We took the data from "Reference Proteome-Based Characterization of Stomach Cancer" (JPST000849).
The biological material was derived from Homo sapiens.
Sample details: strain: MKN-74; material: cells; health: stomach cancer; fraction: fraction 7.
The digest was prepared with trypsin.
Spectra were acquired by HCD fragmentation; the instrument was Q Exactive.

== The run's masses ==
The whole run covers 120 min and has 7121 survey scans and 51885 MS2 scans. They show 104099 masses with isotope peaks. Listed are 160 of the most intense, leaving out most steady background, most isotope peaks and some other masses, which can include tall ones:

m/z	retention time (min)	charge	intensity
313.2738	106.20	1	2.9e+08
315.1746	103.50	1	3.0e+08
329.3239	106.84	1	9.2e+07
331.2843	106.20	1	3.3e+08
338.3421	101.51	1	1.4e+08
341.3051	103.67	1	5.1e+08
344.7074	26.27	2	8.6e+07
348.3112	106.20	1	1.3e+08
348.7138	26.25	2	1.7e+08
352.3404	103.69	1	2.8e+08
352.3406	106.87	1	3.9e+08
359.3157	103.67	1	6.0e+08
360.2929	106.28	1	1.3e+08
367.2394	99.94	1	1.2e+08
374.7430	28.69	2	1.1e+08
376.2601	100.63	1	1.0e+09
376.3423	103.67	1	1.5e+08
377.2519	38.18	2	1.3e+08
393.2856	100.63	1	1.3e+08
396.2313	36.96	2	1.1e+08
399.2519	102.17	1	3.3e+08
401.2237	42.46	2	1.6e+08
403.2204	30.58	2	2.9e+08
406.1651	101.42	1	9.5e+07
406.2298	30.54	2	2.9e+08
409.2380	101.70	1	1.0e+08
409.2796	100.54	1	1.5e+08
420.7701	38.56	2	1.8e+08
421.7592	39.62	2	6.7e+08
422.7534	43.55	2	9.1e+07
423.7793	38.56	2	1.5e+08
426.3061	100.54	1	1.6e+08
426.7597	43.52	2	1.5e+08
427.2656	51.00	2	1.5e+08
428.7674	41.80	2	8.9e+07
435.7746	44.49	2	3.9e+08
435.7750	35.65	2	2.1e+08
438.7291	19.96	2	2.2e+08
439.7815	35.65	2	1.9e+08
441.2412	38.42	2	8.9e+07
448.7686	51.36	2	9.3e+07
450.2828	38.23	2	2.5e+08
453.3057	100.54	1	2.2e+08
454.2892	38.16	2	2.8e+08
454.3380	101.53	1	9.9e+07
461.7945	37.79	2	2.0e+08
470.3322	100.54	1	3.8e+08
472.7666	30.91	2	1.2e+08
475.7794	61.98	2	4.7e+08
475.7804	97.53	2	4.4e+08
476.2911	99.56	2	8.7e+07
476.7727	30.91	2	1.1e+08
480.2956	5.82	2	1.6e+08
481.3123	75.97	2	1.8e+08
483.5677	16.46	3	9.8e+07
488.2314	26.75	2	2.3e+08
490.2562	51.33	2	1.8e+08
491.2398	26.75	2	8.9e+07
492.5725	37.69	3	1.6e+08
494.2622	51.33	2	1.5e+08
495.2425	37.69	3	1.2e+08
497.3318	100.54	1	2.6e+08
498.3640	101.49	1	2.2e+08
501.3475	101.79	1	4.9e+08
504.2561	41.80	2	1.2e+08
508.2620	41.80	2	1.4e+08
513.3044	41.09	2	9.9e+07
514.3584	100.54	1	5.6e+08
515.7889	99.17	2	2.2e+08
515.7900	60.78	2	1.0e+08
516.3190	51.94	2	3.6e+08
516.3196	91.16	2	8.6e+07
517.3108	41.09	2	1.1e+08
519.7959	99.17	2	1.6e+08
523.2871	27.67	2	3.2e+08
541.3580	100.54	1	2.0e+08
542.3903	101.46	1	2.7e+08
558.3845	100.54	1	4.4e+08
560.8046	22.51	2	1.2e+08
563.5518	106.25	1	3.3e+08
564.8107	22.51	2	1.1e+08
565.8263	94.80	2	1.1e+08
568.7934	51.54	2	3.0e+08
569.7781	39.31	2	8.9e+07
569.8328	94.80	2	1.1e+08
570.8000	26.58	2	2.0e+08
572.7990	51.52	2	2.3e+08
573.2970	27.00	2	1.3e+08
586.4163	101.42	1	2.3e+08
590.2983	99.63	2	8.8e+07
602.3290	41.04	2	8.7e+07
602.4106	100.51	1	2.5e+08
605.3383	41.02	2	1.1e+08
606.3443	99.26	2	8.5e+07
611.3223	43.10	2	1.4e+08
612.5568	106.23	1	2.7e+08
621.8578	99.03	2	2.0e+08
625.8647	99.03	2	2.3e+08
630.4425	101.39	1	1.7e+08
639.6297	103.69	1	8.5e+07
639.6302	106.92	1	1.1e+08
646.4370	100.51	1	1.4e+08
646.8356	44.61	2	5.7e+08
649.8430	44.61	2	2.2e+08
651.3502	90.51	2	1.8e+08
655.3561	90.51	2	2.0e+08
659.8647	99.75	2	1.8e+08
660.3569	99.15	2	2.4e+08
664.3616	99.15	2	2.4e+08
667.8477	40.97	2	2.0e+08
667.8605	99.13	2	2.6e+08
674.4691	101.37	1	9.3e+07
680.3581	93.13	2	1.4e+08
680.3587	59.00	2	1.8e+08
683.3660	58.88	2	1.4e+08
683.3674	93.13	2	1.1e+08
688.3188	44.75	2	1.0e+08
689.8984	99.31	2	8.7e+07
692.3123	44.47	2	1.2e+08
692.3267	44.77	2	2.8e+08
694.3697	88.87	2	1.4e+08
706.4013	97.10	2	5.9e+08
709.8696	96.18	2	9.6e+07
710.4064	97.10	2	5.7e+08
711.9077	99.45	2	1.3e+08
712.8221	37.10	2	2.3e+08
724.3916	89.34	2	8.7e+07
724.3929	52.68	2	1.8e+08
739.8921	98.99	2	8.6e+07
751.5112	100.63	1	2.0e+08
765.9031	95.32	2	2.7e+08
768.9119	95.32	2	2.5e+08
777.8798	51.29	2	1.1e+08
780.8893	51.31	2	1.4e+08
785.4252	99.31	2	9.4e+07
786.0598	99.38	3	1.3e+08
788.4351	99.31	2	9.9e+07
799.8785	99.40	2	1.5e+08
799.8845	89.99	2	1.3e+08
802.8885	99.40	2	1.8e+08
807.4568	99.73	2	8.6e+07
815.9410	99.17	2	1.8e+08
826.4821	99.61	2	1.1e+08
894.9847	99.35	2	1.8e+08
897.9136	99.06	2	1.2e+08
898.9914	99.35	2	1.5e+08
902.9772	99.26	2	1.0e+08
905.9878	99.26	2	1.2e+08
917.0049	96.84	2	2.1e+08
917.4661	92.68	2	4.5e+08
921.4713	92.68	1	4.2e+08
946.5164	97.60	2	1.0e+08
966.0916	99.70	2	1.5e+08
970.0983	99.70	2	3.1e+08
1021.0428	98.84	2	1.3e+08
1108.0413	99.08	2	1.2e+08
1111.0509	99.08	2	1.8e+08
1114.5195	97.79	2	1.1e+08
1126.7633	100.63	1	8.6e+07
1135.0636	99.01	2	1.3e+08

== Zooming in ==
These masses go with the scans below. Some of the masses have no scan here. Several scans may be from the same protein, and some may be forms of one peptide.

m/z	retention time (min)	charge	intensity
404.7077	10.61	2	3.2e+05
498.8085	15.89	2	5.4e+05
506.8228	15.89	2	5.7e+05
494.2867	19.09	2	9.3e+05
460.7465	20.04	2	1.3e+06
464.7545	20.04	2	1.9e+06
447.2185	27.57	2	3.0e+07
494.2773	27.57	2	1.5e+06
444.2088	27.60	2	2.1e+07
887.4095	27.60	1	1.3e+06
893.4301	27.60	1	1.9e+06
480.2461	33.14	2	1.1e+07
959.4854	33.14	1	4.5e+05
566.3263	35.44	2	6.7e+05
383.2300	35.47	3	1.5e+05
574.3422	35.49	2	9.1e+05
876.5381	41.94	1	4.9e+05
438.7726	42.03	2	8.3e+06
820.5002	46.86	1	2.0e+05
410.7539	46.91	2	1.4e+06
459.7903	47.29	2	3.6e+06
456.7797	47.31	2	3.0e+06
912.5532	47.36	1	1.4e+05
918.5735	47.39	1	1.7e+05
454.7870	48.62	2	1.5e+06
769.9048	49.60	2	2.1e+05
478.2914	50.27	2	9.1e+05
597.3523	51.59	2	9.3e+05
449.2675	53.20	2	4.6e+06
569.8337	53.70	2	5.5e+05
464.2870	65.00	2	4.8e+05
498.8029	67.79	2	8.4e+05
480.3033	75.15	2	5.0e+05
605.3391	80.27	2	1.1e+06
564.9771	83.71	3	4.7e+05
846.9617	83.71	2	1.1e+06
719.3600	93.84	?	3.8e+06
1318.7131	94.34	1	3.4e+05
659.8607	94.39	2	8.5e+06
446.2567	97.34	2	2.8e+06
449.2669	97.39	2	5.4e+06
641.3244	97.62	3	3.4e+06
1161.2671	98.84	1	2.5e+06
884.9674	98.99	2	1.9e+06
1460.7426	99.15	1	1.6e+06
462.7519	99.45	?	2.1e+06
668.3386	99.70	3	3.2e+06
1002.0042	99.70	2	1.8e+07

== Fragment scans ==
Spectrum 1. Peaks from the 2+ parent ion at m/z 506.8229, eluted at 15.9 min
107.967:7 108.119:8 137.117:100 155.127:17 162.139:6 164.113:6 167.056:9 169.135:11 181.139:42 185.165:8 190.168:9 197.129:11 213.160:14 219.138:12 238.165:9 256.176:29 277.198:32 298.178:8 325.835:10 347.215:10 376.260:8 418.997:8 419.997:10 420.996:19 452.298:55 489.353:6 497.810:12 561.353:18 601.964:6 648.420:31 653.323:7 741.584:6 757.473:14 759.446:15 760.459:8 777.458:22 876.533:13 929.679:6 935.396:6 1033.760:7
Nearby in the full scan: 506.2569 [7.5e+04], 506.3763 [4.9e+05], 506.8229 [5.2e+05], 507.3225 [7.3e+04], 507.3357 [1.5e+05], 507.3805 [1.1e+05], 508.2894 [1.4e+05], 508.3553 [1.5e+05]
Best match: K[Label:13C(6)15N(2)]VEPVPVTK[Label:13C(6)15N(2)]
Reliability: 99%
Could also be: none found
From: Kinectin (KTN1, Q86UP2)
Identified fragments:
155.127 y1
256.176 y2
452.298 y4
648.420 y6
777.458 y7
876.533 y8
561.353 b5
757.473 b7
137.117 y1-H2O
238.165 y2-H2O
759.446 y7-H2O
347.215 b3-H2O
298.178 internal PVT

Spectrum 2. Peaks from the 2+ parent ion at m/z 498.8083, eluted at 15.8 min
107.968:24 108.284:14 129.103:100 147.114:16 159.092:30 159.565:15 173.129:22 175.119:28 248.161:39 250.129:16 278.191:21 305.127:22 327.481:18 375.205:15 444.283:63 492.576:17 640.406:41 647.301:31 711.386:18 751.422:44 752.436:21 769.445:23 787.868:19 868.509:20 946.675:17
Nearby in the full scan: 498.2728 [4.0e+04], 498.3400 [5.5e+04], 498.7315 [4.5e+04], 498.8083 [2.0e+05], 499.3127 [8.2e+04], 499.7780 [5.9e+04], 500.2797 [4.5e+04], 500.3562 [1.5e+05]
Best match: KVEPVPVTK
Reliability: 99%
Could also be: none found
From: Kinectin (KTN1, Q86UP2)
Identified fragments:
147.114 y1
248.161 y2
444.283 y4
640.406 y6
769.445 y7
868.509 y8
129.103 y1-H2O

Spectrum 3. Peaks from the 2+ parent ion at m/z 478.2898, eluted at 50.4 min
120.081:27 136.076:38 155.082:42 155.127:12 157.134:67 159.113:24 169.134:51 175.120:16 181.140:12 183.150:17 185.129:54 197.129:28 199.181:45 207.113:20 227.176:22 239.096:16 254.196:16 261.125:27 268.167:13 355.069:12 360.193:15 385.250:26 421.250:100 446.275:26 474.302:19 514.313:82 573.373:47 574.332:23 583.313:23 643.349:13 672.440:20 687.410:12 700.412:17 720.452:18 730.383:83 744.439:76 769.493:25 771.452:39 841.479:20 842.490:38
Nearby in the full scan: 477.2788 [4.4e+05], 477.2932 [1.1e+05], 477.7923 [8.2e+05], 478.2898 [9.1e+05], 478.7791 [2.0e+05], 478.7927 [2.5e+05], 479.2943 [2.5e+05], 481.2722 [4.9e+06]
Best match: LAASVPYVK[Label:13C(6)15N(2)]
Reliability: 99%
Could also be: none found
From: Exportin-7 (XPO7, Q9UIA9)
Identified fragments:
155.127 y1
254.196 y2
514.313 y4
700.412 y6
771.452 y7
842.490 y8
185.129 b2
157.134 a2
360.193 internal VPY
136.076 imm Y

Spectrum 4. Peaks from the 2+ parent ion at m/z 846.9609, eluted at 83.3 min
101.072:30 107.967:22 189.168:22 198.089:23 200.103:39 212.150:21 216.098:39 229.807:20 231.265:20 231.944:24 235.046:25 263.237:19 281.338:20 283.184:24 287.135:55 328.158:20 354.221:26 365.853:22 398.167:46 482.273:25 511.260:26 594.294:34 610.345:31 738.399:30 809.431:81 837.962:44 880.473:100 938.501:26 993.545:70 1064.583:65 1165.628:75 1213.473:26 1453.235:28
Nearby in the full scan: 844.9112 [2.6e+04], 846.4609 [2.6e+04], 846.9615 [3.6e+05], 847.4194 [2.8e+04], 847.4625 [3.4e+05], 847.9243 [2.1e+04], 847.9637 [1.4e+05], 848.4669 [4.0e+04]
Best match: QSAQLTALAAQQQAAGK[Label:13C(6)15N(2)]
Reliability: 99%
Could also be: none found
From: Synapse-associated protein 1 (SYAP1, Q96A49)
Identified fragments:
212.150 y2
283.184 y3
354.221 y4
482.273 y5
610.345 y6
738.399 y7
809.431 y8
880.473 y9
993.545 y10
1064.583 y11
1165.628 y12
216.098 b2
287.135 b3
198.089 b2-H2O
398.167 b4-NH3
511.260 b5-NH3
938.501 b10-NH3
101.072 a1
837.962 parent-H2O^2+
200.103 internal AQ
328.158 internal AQQ

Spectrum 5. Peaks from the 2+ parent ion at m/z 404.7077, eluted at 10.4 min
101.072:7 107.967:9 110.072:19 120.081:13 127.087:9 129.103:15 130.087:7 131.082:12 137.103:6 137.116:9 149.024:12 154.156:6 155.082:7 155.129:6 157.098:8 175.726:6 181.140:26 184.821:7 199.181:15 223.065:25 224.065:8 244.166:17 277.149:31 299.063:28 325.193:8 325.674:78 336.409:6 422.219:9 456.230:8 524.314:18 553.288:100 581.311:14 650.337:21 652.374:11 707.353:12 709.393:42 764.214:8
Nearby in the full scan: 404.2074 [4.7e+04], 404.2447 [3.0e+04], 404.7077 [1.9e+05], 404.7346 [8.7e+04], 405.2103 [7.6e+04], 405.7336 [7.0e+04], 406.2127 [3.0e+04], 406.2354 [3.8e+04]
Best match: TGPPMGSR[Label:13C(6)]
Reliability: 99%
Could also be: none found
From: Eukaryotic translation initiation factor 4H (EIF4H, Q15056)
Identified fragments:
181.140 y1
325.193 y3
456.230 y4
553.288 y5
277.149 y5^2+
650.337 y6
325.674 y6^2+
707.353 y7
131.082 a2
127.087 internal GP-CO
155.082 internal GP

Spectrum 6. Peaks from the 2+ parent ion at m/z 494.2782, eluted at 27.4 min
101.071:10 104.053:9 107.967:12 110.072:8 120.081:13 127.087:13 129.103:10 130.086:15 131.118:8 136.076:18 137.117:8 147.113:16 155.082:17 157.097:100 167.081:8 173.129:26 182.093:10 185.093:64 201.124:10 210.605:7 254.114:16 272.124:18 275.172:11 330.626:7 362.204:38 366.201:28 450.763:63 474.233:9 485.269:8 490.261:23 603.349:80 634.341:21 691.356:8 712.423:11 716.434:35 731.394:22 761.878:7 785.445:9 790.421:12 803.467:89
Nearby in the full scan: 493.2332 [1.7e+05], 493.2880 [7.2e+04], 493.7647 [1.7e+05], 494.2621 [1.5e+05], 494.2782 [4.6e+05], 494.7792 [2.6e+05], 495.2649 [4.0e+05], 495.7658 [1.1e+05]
Best match: SPSLLQSGAK
Reliability: 99%
Could also be: none found
From: Myb-binding protein 1A (MYBBP1A, Q9BQG0)
Identified fragments:
147.113 y1
275.172 y3
362.204 y4
490.261 y5
603.349 y6
716.434 y7
803.467 y8
450.763 y9^2+
185.093 b2
272.124 b3
129.103 y1-H2O
130.086 y1-NH3
201.124 y2-NH3
167.081 b2-H2O
254.114 b3-H2O
157.097 a2
485.269 parent-H2O^2+
101.071 imm Q

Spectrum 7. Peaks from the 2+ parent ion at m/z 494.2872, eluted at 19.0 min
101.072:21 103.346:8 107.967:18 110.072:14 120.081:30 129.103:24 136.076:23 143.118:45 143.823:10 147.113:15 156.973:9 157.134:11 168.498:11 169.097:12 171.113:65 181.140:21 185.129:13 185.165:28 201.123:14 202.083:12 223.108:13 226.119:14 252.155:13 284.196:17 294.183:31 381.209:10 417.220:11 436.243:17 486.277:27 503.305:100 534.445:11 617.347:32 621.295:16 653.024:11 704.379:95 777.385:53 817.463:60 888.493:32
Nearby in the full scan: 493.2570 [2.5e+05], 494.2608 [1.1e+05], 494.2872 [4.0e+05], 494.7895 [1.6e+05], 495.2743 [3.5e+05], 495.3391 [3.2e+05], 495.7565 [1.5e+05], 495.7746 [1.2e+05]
Best match: VAISNPPQR[Label:13C(6)]
Reliability: 99%
Could also be: none found
From: Spliceosome associated factor 3, U4/U6 recycling protein (SART3, Q15020)
Identified fragments:
181.140 y1
503.305 y4
252.155 y4^2+
617.347 y5
704.379 y6
817.463 y7
888.493 y8
171.113 b2
284.196 b3
486.277 y4-NH3
436.243 y8-NH3^2+
143.118 a2
157.134 internal AI-CO
185.129 internal AI
201.123 internal IS
202.083 internal SN
226.119 internal PQ
101.072 imm Q

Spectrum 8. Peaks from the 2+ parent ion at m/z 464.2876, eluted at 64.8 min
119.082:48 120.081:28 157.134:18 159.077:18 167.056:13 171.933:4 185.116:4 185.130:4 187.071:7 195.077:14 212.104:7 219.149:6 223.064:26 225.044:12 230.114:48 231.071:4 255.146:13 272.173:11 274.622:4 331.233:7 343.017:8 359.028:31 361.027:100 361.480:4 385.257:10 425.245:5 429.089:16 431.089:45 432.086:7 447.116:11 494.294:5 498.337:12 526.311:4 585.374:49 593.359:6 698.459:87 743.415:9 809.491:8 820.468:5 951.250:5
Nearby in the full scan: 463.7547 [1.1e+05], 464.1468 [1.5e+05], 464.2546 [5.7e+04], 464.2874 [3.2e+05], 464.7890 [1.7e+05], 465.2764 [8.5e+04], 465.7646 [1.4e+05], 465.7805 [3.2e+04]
Best match: TQLSLLPR
Reliability: 99%
Could also be: none found
From: Spliceosome associated factor 3, U4/U6 recycling protein (SART3, Q15020)
Identified fragments:
272.173 y2
385.257 y3
498.337 y4
585.374 y5
698.459 y6
230.114 b2
255.146 y2-NH3
809.491 y7-NH3
212.104 b2-H2O

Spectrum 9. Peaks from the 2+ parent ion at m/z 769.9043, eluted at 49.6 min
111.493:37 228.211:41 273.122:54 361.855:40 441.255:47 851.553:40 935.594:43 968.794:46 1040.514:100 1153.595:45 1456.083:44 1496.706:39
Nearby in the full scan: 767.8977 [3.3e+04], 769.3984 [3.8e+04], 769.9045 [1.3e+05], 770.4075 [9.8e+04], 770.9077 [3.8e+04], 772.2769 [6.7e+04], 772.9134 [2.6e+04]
Best match: ANSLLNQTQQPYR[Label:13C(6)]
Reliability: 75%
Could also be: other (25%)
From: Progesterone-induced-blocking factor 1 (PIBF1, Q8WXW3), if the peptide is right
Identified fragments:
441.255 y3
1040.514 y8
1153.595 y9
273.122 b3

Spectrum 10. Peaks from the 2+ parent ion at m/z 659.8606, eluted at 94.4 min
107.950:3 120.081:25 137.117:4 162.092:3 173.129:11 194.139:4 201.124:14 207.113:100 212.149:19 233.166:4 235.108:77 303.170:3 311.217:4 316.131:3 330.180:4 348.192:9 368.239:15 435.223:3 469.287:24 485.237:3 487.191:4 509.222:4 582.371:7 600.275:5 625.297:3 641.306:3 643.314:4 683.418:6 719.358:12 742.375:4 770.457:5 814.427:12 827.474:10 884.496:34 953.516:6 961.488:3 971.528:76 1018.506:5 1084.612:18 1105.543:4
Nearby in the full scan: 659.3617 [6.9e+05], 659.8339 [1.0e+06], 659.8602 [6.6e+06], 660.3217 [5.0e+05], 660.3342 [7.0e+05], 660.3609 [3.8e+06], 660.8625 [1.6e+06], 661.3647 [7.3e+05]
Best match: SFISGGSTITGVGK[Label:13C(6)15N(2)]
Reliability: 99%
Could also be: none found
From: Hepatocyte growth factor receptor (MET, P08581)
Identified fragments:
212.149 y2
311.217 y3
368.239 y4
469.287 y5
582.371 y6
683.418 y7
770.457 y8
827.474 y9
884.496 y10
971.528 y11
1084.612 y12
235.108 b2
348.192 b3
435.223 b4
137.117 y1-H2O
194.139 y2-H2O
953.516 y11-H2O
330.180 b3-H2O
207.113 a2
173.129 internal IS-CO
201.124 internal IS
120.081 imm F

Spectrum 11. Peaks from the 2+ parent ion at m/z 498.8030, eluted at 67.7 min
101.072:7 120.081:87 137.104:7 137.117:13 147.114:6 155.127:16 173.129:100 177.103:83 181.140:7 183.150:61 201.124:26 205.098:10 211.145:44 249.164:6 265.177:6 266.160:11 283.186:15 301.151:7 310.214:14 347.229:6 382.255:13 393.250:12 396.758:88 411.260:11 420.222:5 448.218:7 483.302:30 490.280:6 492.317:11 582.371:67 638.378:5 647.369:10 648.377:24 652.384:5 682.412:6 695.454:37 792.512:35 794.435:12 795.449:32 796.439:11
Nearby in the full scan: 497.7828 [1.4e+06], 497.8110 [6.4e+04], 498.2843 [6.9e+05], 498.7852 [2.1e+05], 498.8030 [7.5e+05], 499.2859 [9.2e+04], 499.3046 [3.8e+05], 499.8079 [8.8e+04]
Best match: GFPLVTVQK[Label:13C(6)15N(2)]
Reliability: 99%
Could also be: none found
From: Leucyl-cystinyl aminopeptidase (LNPEP, Q9UIQ6)
Identified fragments:
155.127 y1
283.186 y2
382.255 y3
483.302 y4
582.371 y5
695.454 y6
792.512 y7
396.758 y7^2+
205.098 b2
137.117 y1-H2O
265.177 y2-H2O
266.160 y2-NH3
177.103 a2
173.129 internal VT-CO
183.150 internal PL-CO
201.124 internal VT
211.145 internal PL
310.214 internal PLV
411.260 internal PLVT
101.072 imm Q
120.081 imm F

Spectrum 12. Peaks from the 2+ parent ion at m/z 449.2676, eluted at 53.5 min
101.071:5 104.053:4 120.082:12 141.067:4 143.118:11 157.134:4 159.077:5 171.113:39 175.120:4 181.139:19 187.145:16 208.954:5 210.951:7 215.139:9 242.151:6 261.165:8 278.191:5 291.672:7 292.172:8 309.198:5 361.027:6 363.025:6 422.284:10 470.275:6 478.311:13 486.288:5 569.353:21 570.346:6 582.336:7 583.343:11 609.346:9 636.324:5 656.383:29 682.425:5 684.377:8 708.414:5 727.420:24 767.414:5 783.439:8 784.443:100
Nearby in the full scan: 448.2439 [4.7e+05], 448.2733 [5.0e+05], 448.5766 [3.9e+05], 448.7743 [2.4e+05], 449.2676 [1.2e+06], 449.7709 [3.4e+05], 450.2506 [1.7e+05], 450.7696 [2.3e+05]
Best match: IGASFLQR[Label:13C(6)]
Reliability: 99%
Could also be: none found
From: Aspartate aminotransferase, mitochondrial (GOT2, P00505)
Identified fragments:
181.139 y1
309.198 y2
422.284 y3
569.353 y4
656.383 y5
727.420 y6
784.443 y7
171.113 b2
242.151 b3
292.172 y2-NH3
767.414 y7-NH3
143.118 a2
141.067 internal AS-H2O
159.077 internal AS
101.071 imm Q
120.082 imm F

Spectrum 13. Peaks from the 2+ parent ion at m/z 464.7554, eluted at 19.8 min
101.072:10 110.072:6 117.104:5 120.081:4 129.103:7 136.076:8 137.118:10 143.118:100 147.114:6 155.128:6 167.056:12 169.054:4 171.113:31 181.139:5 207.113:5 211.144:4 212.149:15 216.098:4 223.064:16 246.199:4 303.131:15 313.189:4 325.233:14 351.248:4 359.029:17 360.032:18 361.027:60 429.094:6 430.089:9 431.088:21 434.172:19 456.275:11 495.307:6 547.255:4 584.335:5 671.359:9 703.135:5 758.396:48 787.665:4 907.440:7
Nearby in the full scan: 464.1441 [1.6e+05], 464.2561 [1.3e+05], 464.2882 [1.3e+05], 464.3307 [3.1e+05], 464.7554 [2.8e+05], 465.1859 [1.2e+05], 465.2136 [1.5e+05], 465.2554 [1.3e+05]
Best match: AVSSQMIGK[Label:13C(6)15N(2)]
Reliability: 99%
Could also be: none found
From: Succinate--CoA ligase [ADP-forming] subunit beta, mitochondrial (SUCLA2, Q9P2R7)
Identified fragments:
155.128 y1
212.149 y2
325.233 y3
456.275 y4
584.335 y5
671.359 y6
758.396 y7
171.113 b2
137.118 y1-H2O
143.118 a2
216.098 internal SQ
303.131 internal SSQ
434.172 internal SSQM
101.072 imm Q

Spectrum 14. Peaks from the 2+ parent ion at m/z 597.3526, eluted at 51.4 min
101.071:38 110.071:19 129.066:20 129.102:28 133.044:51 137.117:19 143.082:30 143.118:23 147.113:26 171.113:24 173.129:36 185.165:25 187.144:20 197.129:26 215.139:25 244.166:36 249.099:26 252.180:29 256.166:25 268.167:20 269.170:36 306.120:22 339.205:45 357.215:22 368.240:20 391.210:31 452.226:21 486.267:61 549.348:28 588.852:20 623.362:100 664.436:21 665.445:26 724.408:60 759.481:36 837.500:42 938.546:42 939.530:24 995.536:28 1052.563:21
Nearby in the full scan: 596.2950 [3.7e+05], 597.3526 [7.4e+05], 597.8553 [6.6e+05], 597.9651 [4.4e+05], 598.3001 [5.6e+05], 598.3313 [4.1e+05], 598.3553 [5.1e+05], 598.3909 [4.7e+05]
Best match: AALTLTPSAVNK[Label:13C(6)15N(2)]
Reliability: 99%
Could also be: none found
From: Iron-sulfur cluster assembly 1 homolog, mitochondrial (ISCA1, Q9BUE6)
Identified fragments:
269.170 y2
368.240 y3
623.362 y6
724.408 y7
837.500 y8
938.546 y9
143.082 b2
256.166 b3
357.215 b4
137.117 y1-H2O
339.205 b4-H2O

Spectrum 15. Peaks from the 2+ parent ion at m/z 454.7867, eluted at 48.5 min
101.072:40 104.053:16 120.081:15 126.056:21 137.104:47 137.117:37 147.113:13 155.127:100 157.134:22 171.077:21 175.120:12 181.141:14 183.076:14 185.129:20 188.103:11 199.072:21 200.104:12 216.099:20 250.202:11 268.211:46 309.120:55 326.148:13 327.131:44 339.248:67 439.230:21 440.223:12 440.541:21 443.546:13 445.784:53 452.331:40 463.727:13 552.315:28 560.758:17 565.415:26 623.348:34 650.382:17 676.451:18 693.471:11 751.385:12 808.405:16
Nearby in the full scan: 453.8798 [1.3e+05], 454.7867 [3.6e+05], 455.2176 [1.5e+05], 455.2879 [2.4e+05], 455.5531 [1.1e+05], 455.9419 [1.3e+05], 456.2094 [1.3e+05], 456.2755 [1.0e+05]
Best match: QSQLLALK[Label:13C(6)15N(2)]
Reliability: 99%
Could also be: none found
From: CDK5 regulatory subunit-associated protein 3 (CDK5RAP3, Q96JB5)
Identified fragments:
155.127 y1
268.211 y2
339.248 y3
452.331 y4
565.415 y5
693.471 y6
216.099 b2
137.117 y1-H2O
250.202 y2-H2O
676.451 y6-NH3
199.072 b2-NH3
326.148 b3-H2O
327.131 b3-NH3
439.230 b4-H2O
552.315 b5-H2O
623.348 b6-H2O
101.072 a1
188.103 a2
445.784 parent-H2O^2+
157.134 internal LA-CO
185.129 internal LA

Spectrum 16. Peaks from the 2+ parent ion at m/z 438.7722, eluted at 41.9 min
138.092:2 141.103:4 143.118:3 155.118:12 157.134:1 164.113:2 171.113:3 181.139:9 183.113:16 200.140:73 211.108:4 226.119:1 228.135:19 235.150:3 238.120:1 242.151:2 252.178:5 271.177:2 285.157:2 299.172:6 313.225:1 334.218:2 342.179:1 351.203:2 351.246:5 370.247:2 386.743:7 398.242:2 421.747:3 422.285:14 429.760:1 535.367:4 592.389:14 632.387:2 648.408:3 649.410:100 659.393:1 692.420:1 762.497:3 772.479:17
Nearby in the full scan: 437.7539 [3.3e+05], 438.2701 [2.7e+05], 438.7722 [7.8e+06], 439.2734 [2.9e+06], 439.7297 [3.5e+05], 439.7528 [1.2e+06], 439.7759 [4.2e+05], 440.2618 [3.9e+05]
Best match: NLLTK[Label:13C(6)15N(2)]NR[Label:13C(6)15N(4)]
Reliability: 90%
Could also be: none found
From: Exportin-7 (XPO7, Q9UIA9)
Identified fragments:
299.172 y2
649.410 y5
762.497 y6
228.135 b2
692.420 b6
632.387 y5-NH3
211.108 b2-NH3
200.140 a2
313.225 a3

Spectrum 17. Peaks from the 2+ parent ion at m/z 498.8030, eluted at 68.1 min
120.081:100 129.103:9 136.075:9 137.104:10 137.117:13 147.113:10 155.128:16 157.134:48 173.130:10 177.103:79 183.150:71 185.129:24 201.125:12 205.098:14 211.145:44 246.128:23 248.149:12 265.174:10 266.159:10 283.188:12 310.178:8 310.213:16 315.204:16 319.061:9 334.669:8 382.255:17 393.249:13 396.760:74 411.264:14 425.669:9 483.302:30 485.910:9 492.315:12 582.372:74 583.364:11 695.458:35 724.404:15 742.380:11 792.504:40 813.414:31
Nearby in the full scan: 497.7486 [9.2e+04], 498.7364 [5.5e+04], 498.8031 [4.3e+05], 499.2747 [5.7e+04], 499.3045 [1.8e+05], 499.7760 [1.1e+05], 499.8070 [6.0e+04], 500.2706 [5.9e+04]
Same precursor as scan 11 and at about the same time. Recurring here: scan 11's y1, y2, y3, y4, y5, y6, y7 and y7^2+.
Best match: GFPLVTVQK[Label:13C(6)15N(2)]
Reliability: 99%
Could also be: none found
From: Leucyl-cystinyl aminopeptidase (LNPEP, Q9UIQ6)
Identified fragments:
155.128 y1
283.188 y2
382.255 y3
483.302 y4
582.372 y5
695.458 y6
792.504 y7
396.760 y7^2+
205.098 b2
137.117 y1-H2O
265.174 y2-H2O
266.159 y2-NH3
177.103 a2
173.130 internal VT-CO
183.150 internal PL-CO
201.125 internal VT
211.145 internal PL
310.213 internal PLV
411.264 internal PLVT
120.081 imm F

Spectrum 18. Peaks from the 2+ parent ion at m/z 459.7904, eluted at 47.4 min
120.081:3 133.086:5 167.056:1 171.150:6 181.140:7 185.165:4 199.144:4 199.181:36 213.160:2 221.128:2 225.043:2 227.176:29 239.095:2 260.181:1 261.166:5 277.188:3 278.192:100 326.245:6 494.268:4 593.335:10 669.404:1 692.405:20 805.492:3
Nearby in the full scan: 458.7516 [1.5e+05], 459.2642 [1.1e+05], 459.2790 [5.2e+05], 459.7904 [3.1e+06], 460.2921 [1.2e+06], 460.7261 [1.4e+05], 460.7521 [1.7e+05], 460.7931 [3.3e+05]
Best match: LLVVTDPR[Label:13C(6)]
Reliability: 99%
Could also be: none found
From: Small ribosomal subunit protein uS2 (RPSA, P08865) (or a close relative)
Identified fragments:
181.140 y1
278.192 y2
494.268 y4
593.335 y5
692.405 y6
805.492 y7
227.176 b2
326.245 b3
260.181 y2-H2O
261.166 y2-NH3
199.181 a2
171.150 internal VV-CO
185.165 internal LV-CO
199.144 internal VV
213.160 internal LV

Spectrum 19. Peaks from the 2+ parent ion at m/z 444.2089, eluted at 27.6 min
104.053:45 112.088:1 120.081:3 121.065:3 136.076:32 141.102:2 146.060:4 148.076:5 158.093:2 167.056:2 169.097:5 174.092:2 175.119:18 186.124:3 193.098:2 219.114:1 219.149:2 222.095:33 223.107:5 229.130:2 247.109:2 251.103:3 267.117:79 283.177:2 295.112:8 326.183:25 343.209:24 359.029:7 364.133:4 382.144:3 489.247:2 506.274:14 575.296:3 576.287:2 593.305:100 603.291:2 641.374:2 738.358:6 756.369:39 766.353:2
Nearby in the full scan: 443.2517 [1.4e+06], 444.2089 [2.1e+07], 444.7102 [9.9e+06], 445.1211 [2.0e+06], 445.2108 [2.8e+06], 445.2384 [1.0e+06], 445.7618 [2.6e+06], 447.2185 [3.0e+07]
Best match: MYSYPAR
Reliability: 99%
Could also be: none found
From: Heterogeneous nuclear ribonucleoproteins C1/C2 (HNRNPC, P07910)
Identified fragments:
175.119 y1
343.209 y3
506.274 y4
593.305 y5
756.369 y6
295.112 b2
382.144 b3
158.093 y1-NH3
229.130 y2-NH3
326.183 y3-NH3
489.247 y4-NH3
575.296 y5-H2O
738.358 y6-H2O
364.133 b3-H2O
267.117 a2
141.102 internal PA-CO
169.097 internal PA
223.107 internal YS-CO
251.103 internal YS
104.053 imm M
112.088 imm R-NH3
136.076 imm Y

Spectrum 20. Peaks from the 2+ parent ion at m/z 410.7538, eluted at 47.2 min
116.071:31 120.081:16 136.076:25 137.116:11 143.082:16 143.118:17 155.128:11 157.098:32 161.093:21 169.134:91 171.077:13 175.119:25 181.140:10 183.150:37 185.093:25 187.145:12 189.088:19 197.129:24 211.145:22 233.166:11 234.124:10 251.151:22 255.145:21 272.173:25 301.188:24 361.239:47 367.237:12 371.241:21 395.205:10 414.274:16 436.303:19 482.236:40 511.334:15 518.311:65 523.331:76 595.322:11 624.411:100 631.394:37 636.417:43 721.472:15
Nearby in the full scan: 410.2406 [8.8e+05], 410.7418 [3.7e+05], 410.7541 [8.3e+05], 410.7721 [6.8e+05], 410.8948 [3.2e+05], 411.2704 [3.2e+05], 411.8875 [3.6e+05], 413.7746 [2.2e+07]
Best match: SPLSALAR[Label:13C(6)]
Reliability: 99%
Could also be: none found
From: Myb-binding protein 1A (MYBBP1A, Q9BQG0)
Identified fragments:
181.140 y1
436.303 y4
523.331 y5
636.417 y6
367.237 y7^2+
185.093 b2
157.098 a2

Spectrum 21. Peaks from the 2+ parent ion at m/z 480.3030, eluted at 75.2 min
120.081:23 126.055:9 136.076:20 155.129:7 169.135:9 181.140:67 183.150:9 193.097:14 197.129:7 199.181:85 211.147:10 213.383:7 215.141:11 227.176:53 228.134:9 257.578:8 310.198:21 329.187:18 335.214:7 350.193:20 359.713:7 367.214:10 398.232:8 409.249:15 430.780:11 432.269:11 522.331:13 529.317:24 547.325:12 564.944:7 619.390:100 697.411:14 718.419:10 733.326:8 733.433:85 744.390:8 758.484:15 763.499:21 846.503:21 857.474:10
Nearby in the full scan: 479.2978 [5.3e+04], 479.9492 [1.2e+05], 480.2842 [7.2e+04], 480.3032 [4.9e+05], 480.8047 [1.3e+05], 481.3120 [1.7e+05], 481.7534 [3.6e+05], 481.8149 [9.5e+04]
Best match: ILNPLLDR[Label:13C(6)]
Reliability: 99%
Could also be: none found
From: Plakophilin-3 (PKP3, Q9Y446)
Identified fragments:
181.140 y1
409.249 y3
522.331 y4
619.390 y5
310.198 y5^2+
733.433 y6
367.214 y6^2+
846.503 y7
227.176 b2
199.181 a2
228.134 internal LN

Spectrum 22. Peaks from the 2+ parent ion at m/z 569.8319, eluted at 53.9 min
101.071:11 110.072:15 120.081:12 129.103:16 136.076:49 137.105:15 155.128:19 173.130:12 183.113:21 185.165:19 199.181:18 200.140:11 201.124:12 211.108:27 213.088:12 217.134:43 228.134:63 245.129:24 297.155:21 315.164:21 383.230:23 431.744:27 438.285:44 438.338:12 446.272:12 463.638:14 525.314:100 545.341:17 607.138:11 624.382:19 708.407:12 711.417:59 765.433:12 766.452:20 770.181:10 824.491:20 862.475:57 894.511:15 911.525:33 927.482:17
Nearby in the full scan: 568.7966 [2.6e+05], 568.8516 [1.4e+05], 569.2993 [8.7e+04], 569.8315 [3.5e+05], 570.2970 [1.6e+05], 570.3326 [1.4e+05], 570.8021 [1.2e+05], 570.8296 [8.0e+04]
Best match: LNSLSVPSVSK[Label:13C(6)15N(2)]
Reliability: 99%
Could also be: none found
From: Guided entry of tail-anchored proteins factor CAMLG (CAMLG, P49069)
Identified fragments:
155.128 y1
525.314 y5
624.382 y6
824.491 y8
911.525 y9
228.134 b2
315.164 b3
711.417 b7
894.511 y9-NH3
211.108 b2-NH3
297.155 b3-H2O
200.140 a2
173.130 internal SL-CO
183.113 internal SL-H2O
201.124 internal SL
383.230 internal VPSV

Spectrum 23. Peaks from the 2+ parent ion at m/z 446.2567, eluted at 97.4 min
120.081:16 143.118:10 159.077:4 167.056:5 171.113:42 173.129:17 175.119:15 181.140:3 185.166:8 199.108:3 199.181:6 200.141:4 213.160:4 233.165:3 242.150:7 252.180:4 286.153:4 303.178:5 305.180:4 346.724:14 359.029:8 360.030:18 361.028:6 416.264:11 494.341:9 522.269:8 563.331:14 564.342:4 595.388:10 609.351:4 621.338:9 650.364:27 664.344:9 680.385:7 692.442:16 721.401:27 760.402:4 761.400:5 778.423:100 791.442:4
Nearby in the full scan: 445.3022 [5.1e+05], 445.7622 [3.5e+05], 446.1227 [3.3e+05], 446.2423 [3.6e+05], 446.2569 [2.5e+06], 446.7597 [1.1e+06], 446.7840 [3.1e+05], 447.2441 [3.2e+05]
Against scan 12, this peptide measures about 6.02 Da lighter. The peaks in common include scan 12's b2 and b3. Moved by the same mass: that scan's y1 to 175.119, y2 to 303.178, y3 to 416.264, y4 to 563.331, y5 to 650.364.
Best match: IGASFLQR
Reliability: 99%
Could also be: none found
From: Aspartate aminotransferase, mitochondrial (GOT2, P00505)
Identified fragments:
175.119 y1
303.178 y2
416.264 y3
563.331 y4
650.364 y5
721.401 y6
778.423 y7
171.113 b2
242.150 b3
286.153 y2-NH3
761.400 y7-NH3
143.118 a2
159.077 internal AS
120.081 imm F

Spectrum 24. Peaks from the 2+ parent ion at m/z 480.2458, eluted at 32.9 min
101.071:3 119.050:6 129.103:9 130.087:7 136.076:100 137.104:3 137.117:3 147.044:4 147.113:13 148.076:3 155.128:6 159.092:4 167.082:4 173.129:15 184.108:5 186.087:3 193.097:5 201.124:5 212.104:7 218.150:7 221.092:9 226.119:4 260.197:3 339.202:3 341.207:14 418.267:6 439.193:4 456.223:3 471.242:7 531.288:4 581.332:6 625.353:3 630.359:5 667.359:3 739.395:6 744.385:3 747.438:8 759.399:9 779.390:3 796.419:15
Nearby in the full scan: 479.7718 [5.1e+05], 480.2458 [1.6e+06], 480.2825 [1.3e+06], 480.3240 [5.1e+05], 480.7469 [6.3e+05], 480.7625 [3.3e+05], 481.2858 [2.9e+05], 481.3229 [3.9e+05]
Best match: YGNANVWK[Label:13C(6)15N(2)]
Reliability: 99%
Could also be: none found
From: Serine/threonine-protein phosphatase 2A catalytic subunit alpha isoform (PPP2CA, P67775) (or a close relative)
Identified fragments:
155.128 y1
341.207 y2
625.353 y5
739.395 y6
796.419 y7
221.092 b2
137.117 y1-H2O
779.390 y7-NH3
193.097 a2
471.242 parent-H2O^2+
186.087 internal NA
136.076 imm Y
159.092 imm W

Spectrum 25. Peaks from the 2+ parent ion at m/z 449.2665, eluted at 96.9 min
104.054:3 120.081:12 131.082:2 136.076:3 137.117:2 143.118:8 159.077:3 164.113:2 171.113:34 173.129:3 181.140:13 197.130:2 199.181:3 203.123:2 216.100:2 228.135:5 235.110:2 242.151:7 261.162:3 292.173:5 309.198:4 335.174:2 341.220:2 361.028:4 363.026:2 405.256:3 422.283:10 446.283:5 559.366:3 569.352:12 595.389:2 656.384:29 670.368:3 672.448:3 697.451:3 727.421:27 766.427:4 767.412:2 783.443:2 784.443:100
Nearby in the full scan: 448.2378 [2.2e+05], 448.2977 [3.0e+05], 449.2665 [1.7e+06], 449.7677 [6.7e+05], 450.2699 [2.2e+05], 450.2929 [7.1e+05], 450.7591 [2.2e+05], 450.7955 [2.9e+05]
The same precursor as scan 12, but 43 min later. Shared peaks include scan 12's b3, y1, y2, y3, y4, y5, y6 and y7.
Best match: IGASFLQR[Label:13C(6)]
Reliability: 99%
Could also be: none found
From: Aspartate aminotransferase, mitochondrial (GOT2, P00505)
Identified fragments:
181.140 y1
309.198 y2
422.283 y3
569.352 y4
656.384 y5
727.421 y6
784.443 y7
171.113 b2
242.151 b3
164.113 y1-NH3
292.173 y2-NH3
405.256 y3-NH3
766.427 y7-H2O
767.412 y7-NH3
143.118 a2
131.082 internal AS-CO
159.077 internal AS
216.100 internal GAS
235.110 internal SF
261.162 internal FL
120.081 imm F

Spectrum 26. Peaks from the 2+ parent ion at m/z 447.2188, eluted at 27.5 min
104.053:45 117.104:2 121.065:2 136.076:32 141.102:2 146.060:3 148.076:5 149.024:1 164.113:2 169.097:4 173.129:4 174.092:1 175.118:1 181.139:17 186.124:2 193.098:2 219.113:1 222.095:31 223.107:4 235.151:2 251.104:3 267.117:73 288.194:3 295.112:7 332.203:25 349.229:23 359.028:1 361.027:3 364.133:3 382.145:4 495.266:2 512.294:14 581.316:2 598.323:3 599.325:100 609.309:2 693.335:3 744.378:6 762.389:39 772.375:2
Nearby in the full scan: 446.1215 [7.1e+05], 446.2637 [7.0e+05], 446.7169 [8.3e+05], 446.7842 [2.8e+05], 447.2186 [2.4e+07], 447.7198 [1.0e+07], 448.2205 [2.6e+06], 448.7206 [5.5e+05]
Against scan 19, this peptide measures about 6.02 Da heavier. Shared peaks include scan 19's b2 and b3. Shifted by that mass: that scan's y1 to 181.139, y3 to 349.229, y4 to 512.294, y5 to 599.325, y6 to 762.389.
Best match: MYSYPAR[Label:13C(6)]
Reliability: 99%
Could also be: none found
From: Heterogeneous nuclear ribonucleoproteins C1/C2 (HNRNPC, P07910)
Identified fragments:
181.139 y1
349.229 y3
512.294 y4
599.325 y5
762.389 y6
295.112 b2
382.145 b3
164.113 y1-NH3
235.151 y2-NH3
332.203 y3-NH3
495.266 y4-NH3
581.316 y5-H2O
744.378 y6-H2O
364.133 b3-H2O
267.117 a2
141.102 internal PA-CO
169.097 internal PA
223.107 internal YS-CO
251.104 internal YS
104.053 imm M
136.076 imm Y

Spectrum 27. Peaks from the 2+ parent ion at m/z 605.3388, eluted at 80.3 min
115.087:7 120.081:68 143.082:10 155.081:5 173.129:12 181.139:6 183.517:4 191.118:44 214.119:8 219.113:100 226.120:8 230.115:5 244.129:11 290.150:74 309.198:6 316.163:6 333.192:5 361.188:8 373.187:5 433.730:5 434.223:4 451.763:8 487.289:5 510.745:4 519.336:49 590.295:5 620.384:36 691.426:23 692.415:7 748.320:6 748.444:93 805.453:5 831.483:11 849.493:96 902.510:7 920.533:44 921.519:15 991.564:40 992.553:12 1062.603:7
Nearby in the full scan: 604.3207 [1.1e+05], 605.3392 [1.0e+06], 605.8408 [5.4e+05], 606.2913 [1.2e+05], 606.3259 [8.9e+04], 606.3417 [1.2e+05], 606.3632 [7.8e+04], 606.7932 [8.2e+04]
Best match: FAAATGATPIAGR[Label:13C(6)]
Reliability: 99%
Could also be: none found
From: Small ribosomal subunit protein uS2 (RPSA, P08865) (or a close relative)
Identified fragments:
181.139 y1
309.198 y3
519.336 y5
620.384 y6
691.426 y7
748.444 y8
849.493 y9
920.533 y10
991.564 y11
1062.603 y12
219.113 b2
290.150 b3
361.188 b4
590.295 b7
831.483 y9-H2O
902.510 y10-H2O
451.763 y10-H2O^2+
191.118 a2
333.192 a4
115.087 internal AA-CO
143.082 internal AA
214.119 internal AAA
226.120 internal AAT-H2O
230.115 internal ATG
244.129 internal AAT
120.081 imm F

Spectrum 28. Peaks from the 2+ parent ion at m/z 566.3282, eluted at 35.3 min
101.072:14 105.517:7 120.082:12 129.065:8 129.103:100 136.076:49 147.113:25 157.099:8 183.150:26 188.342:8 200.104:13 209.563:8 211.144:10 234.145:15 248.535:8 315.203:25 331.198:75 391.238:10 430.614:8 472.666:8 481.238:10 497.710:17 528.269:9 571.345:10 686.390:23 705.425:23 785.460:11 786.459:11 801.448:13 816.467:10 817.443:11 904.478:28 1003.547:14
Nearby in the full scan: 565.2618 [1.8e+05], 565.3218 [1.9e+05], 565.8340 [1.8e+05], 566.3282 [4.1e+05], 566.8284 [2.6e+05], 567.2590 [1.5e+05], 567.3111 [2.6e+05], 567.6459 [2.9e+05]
Best match: KVETLMVPSK
Reliability: 99%
Could also be: none found
From: Kinectin (KTN1, Q86UP2)
Identified fragments:
147.113 y1
234.145 y2
331.198 y3
904.478 y8
1003.547 y9
571.345 b5
801.448 b7
129.103 y1-H2O
211.144 b2-NH3

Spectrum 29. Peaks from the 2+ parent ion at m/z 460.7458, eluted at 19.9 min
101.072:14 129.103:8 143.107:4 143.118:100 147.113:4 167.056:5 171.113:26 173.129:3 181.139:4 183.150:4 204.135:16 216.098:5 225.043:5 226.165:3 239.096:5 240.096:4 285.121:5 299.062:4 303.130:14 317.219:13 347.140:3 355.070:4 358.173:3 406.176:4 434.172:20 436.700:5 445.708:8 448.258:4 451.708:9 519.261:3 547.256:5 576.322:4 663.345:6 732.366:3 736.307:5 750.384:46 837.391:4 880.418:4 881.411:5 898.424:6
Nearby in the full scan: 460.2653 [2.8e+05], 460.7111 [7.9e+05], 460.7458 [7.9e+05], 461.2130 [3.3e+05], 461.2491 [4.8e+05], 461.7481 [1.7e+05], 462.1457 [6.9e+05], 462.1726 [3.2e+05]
Compared with scan 13, this peptide measures about 8.02 Da lighter. Shared peaks include scan 13's b2. Moved by the same mass: scan 13's y1 to 147.113, y2 to 204.135, y3 to 317.219, y4 to 448.258, y5 to 576.322.
Best match: AVSSQMIGK
Reliability: 99%
Could also be: none found
From: Succinate--CoA ligase [ADP-forming] subunit beta, mitochondrial (SUCLA2, Q9P2R7)
Identified fragments:
147.113 y1
204.135 y2
317.219 y3
448.258 y4
576.322 y5
663.345 y6
750.384 y7
171.113 b2
129.103 y1-H2O
732.366 y7-H2O
143.118 a2
216.098 internal SQ
285.121 internal SSQ-H2O
303.130 internal SSQ
347.140 internal SQM
434.172 internal SSQM
101.072 imm Q

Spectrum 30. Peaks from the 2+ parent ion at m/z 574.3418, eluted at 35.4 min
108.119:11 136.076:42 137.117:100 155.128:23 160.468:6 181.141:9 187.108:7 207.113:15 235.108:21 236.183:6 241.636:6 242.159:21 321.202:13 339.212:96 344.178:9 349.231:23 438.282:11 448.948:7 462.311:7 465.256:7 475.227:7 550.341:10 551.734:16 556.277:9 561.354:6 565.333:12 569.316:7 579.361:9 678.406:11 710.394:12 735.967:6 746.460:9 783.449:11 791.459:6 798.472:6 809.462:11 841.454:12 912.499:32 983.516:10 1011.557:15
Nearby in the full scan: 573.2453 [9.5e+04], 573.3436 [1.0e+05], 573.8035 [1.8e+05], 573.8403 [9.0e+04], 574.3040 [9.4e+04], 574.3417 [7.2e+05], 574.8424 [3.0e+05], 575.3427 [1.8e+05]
Best match: K[Label:13C(6)15N(2)]VETLMVPSK[Label:13C(6)15N(2)]
Reliability: 99%
Could also be: none found
From: Kinectin (KTN1, Q86UP2)
Identified fragments:
155.128 y1
242.159 y2
339.212 y3
438.282 y4
569.316 y5
783.449 y7
912.499 y8
1011.557 y9
236.183 b2
579.361 b5
710.394 b6
809.462 b7
137.117 y1-H2O
321.202 y3-H2O
561.354 b5-H2O
791.459 b7-H2O
565.333 parent-H2O^2+
344.178 internal ETL

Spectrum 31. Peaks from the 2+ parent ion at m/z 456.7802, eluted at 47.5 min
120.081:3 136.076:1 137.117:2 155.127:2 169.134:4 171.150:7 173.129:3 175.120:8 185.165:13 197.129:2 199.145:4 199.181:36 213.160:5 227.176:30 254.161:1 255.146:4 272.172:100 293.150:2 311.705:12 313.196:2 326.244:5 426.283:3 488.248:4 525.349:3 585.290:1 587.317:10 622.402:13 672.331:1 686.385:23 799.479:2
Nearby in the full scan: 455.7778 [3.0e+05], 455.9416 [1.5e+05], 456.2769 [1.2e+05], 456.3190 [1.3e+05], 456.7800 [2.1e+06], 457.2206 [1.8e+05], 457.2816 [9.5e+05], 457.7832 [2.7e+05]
Compared with scan 18, the neutral mass is about 6.02 Da lighter. Shared peaks include that scan's b2 and b3. Shifted by that mass: that scan's y1 to 175.120, y2 to 272.172, y4 to 488.248, y5 to 587.317, y6 to 686.385.
Best match: LLVVTDPR
Reliability: 99%
Could also be: none found
From: Small ribosomal subunit protein uS2 (RPSA, P08865) (or a close relative)
Identified fragments:
175.120 y1
272.172 y2
488.248 y4
587.317 y5
686.385 y6
227.176 b2
326.244 b3
254.161 y2-H2O
255.146 y2-NH3
199.181 a2
171.150 internal VV-CO
185.165 internal LV-CO
199.145 internal VV
213.160 internal LV

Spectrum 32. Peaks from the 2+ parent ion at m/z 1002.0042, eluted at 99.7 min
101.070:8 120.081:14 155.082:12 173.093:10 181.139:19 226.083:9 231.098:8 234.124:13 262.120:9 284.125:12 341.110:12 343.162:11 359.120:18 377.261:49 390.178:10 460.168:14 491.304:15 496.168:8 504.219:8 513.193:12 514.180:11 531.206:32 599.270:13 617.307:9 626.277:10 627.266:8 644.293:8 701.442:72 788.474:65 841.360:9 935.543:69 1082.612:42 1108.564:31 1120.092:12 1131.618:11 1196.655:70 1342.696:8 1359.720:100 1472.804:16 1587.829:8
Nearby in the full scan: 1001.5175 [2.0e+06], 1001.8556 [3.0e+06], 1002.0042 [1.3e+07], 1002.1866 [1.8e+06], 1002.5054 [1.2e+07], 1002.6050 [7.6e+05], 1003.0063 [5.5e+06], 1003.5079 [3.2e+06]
Best match: ATENDIYNFFSPLNPVR[Label:13C(6)]
Reliability: 99%
Could also be: none found
From: Heterogeneous nuclear ribonucleoprotein H (HNRNPH1, P31943) (or a close relative)
Identified fragments:
181.139 y1
377.261 y3
491.304 y4
701.442 y6
788.474 y7
935.543 y8
1082.612 y9
1196.655 y10
1359.720 y11
1472.804 y12
1587.829 y13
173.093 b2
531.206 b5
644.293 b6
1342.696 y11-NH3
155.082 b2-H2O
284.125 b3-H2O
513.193 b5-H2O
514.180 b5-NH3
626.277 b6-H2O
627.266 b6-NH3
231.098 internal TE
234.124 internal NF-CO
262.120 internal NF
341.110 internal END-H2O
343.162 internal NDI
359.120 internal END
460.168 internal TEND
120.081 imm F

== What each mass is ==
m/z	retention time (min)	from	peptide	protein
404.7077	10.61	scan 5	TGPPMGSR[Label:13C(6)]	EIF4H
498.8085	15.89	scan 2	KVEPVPVTK	KTN1
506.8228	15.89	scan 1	K[Label:13C(6)15N(2)]VEPVPVTK[Label:13C(6)15N(2)]	KTN1
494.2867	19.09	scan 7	VAISNPPQR[Label:13C(6)]	SART3
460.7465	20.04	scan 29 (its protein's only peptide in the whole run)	AVSSQMIGK	SUCLA2 (rests on one peptide)
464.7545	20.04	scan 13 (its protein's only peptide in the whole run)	AVSSQMIGK[Label:13C(6)15N(2)]	SUCLA2 (rests on one peptide)
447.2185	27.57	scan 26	MYSYPAR[Label:13C(6)]	HNRNPC
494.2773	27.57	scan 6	SPSLLQSGAK	MYBBP1A
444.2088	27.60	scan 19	MYSYPAR	HNRNPC
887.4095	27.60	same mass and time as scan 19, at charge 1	MYSYPAR	HNRNPC
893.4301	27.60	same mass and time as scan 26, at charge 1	MYSYPAR[Label:13C(6)]	HNRNPC
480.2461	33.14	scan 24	YGNANVWK[Label:13C(6)15N(2)]	PPP2CA (or a close relative)
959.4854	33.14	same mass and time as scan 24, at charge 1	YGNANVWK[Label:13C(6)15N(2)]	PPP2CA (or a close relative)
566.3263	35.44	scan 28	KVETLMVPSK	KTN1
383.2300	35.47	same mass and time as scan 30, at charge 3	K[Label:13C(6)15N(2)]VETLMVPSK[Label:13C(6)15N(2)]	KTN1
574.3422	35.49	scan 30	K[Label:13C(6)15N(2)]VETLMVPSK[Label:13C(6)15N(2)]	KTN1
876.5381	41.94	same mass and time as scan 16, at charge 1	NLLTK[Label:13C(6)15N(2)]NR[Label:13C(6)15N(4)]	XPO7
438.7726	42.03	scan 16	NLLTK[Label:13C(6)15N(2)]NR[Label:13C(6)15N(4)]	XPO7
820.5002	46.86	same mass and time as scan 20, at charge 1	SPLSALAR[Label:13C(6)]	MYBBP1A
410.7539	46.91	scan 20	SPLSALAR[Label:13C(6)]	MYBBP1A
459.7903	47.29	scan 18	LLVVTDPR[Label:13C(6)]	RPSA (or a close relative)
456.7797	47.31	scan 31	LLVVTDPR	RPSA (or a close relative)
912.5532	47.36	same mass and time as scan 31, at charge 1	LLVVTDPR	RPSA (or a close relative)
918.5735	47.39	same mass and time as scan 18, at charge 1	LLVVTDPR[Label:13C(6)]	RPSA (or a close relative)
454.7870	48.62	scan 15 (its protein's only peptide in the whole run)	QSQLLALK[Label:13C(6)15N(2)]	CDK5RAP3 (rests on one peptide)
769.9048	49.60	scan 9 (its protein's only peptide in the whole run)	ANSLLNQTQQPYR[Label:13C(6)] (uncertain)	PIBF1, if the peptide is right (rests on one peptide)
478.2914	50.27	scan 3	LAASVPYVK[Label:13C(6)15N(2)]	XPO7
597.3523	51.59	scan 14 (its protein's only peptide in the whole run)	AALTLTPSAVNK[Label:13C(6)15N(2)]	ISCA1 (rests on one peptide)
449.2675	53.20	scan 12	IGASFLQR[Label:13C(6)]	GOT2
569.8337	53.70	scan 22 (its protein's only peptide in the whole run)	LNSLSVPSVSK[Label:13C(6)15N(2)]	CAMLG (rests on one peptide)
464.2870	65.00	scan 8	TQLSLLPR	SART3
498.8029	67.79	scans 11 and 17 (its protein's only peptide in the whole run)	GFPLVTVQK[Label:13C(6)15N(2)]	LNPEP (rests on one peptide)
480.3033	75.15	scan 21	ILNPLLDR[Label:13C(6)]	PKP3
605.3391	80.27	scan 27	FAAATGATPIAGR[Label:13C(6)]	RPSA (or a close relative)
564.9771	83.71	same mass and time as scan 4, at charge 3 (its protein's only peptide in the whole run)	QSAQLTALAAQQQAAGK[Label:13C(6)15N(2)]	SYAP1 (rests on one peptide)
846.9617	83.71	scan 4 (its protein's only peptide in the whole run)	QSAQLTALAAQQQAAGK[Label:13C(6)15N(2)]	SYAP1 (rests on one peptide)
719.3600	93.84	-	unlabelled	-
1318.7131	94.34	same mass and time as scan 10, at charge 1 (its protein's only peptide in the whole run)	SFISGGSTITGVGK[Label:13C(6)15N(2)]	MET (rests on one peptide)
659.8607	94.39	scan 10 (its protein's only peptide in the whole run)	SFISGGSTITGVGK[Label:13C(6)15N(2)]	MET (rests on one peptide)
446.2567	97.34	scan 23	IGASFLQR	GOT2
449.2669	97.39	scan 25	IGASFLQR[Label:13C(6)]	GOT2
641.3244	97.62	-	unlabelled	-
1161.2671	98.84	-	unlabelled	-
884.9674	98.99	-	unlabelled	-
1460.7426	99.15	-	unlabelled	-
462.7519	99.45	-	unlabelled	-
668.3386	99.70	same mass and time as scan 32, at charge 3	ATENDIYNFFSPLNPVR[Label:13C(6)]	HNRNPH1 (or a close relative)
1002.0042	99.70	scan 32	ATENDIYNFFSPLNPVR[Label:13C(6)]	HNRNPH1 (or a close relative)

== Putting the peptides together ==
- Scans 1, 2, 28 and 30: 2 peptides of Kinectin (KTN1, Q86UP2). These scans cover residues 142-150 and 180-189 of its 1357 residues.
- Scans 3 and 16: 2 peptides of Exportin-7 (XPO7, Q9UIA9). These scans cover residues 387-395 and 1049-1055 of its 1087 residues.
- Scans 6 and 20: 2 peptides of Myb-binding protein 1A (MYBBP1A, Q9BQG0). These scans cover residues 1290-1297 and 1308-1317 of its 1328 residues.
- Scans 7 and 8: 2 peptides of Spliceosome associated factor 3, U4/U6 recycling protein (SART3, Q15020). These scans cover residues 873-881 and 911-918 of its 963 residues.
- Scans 18, 27 and 31: 2 peptides of Small ribosomal subunit protein uS2 (RPSA, P08865). These scans cover residues 90-102 and 121-128 of its 295 residues. Each could also come from a close relative.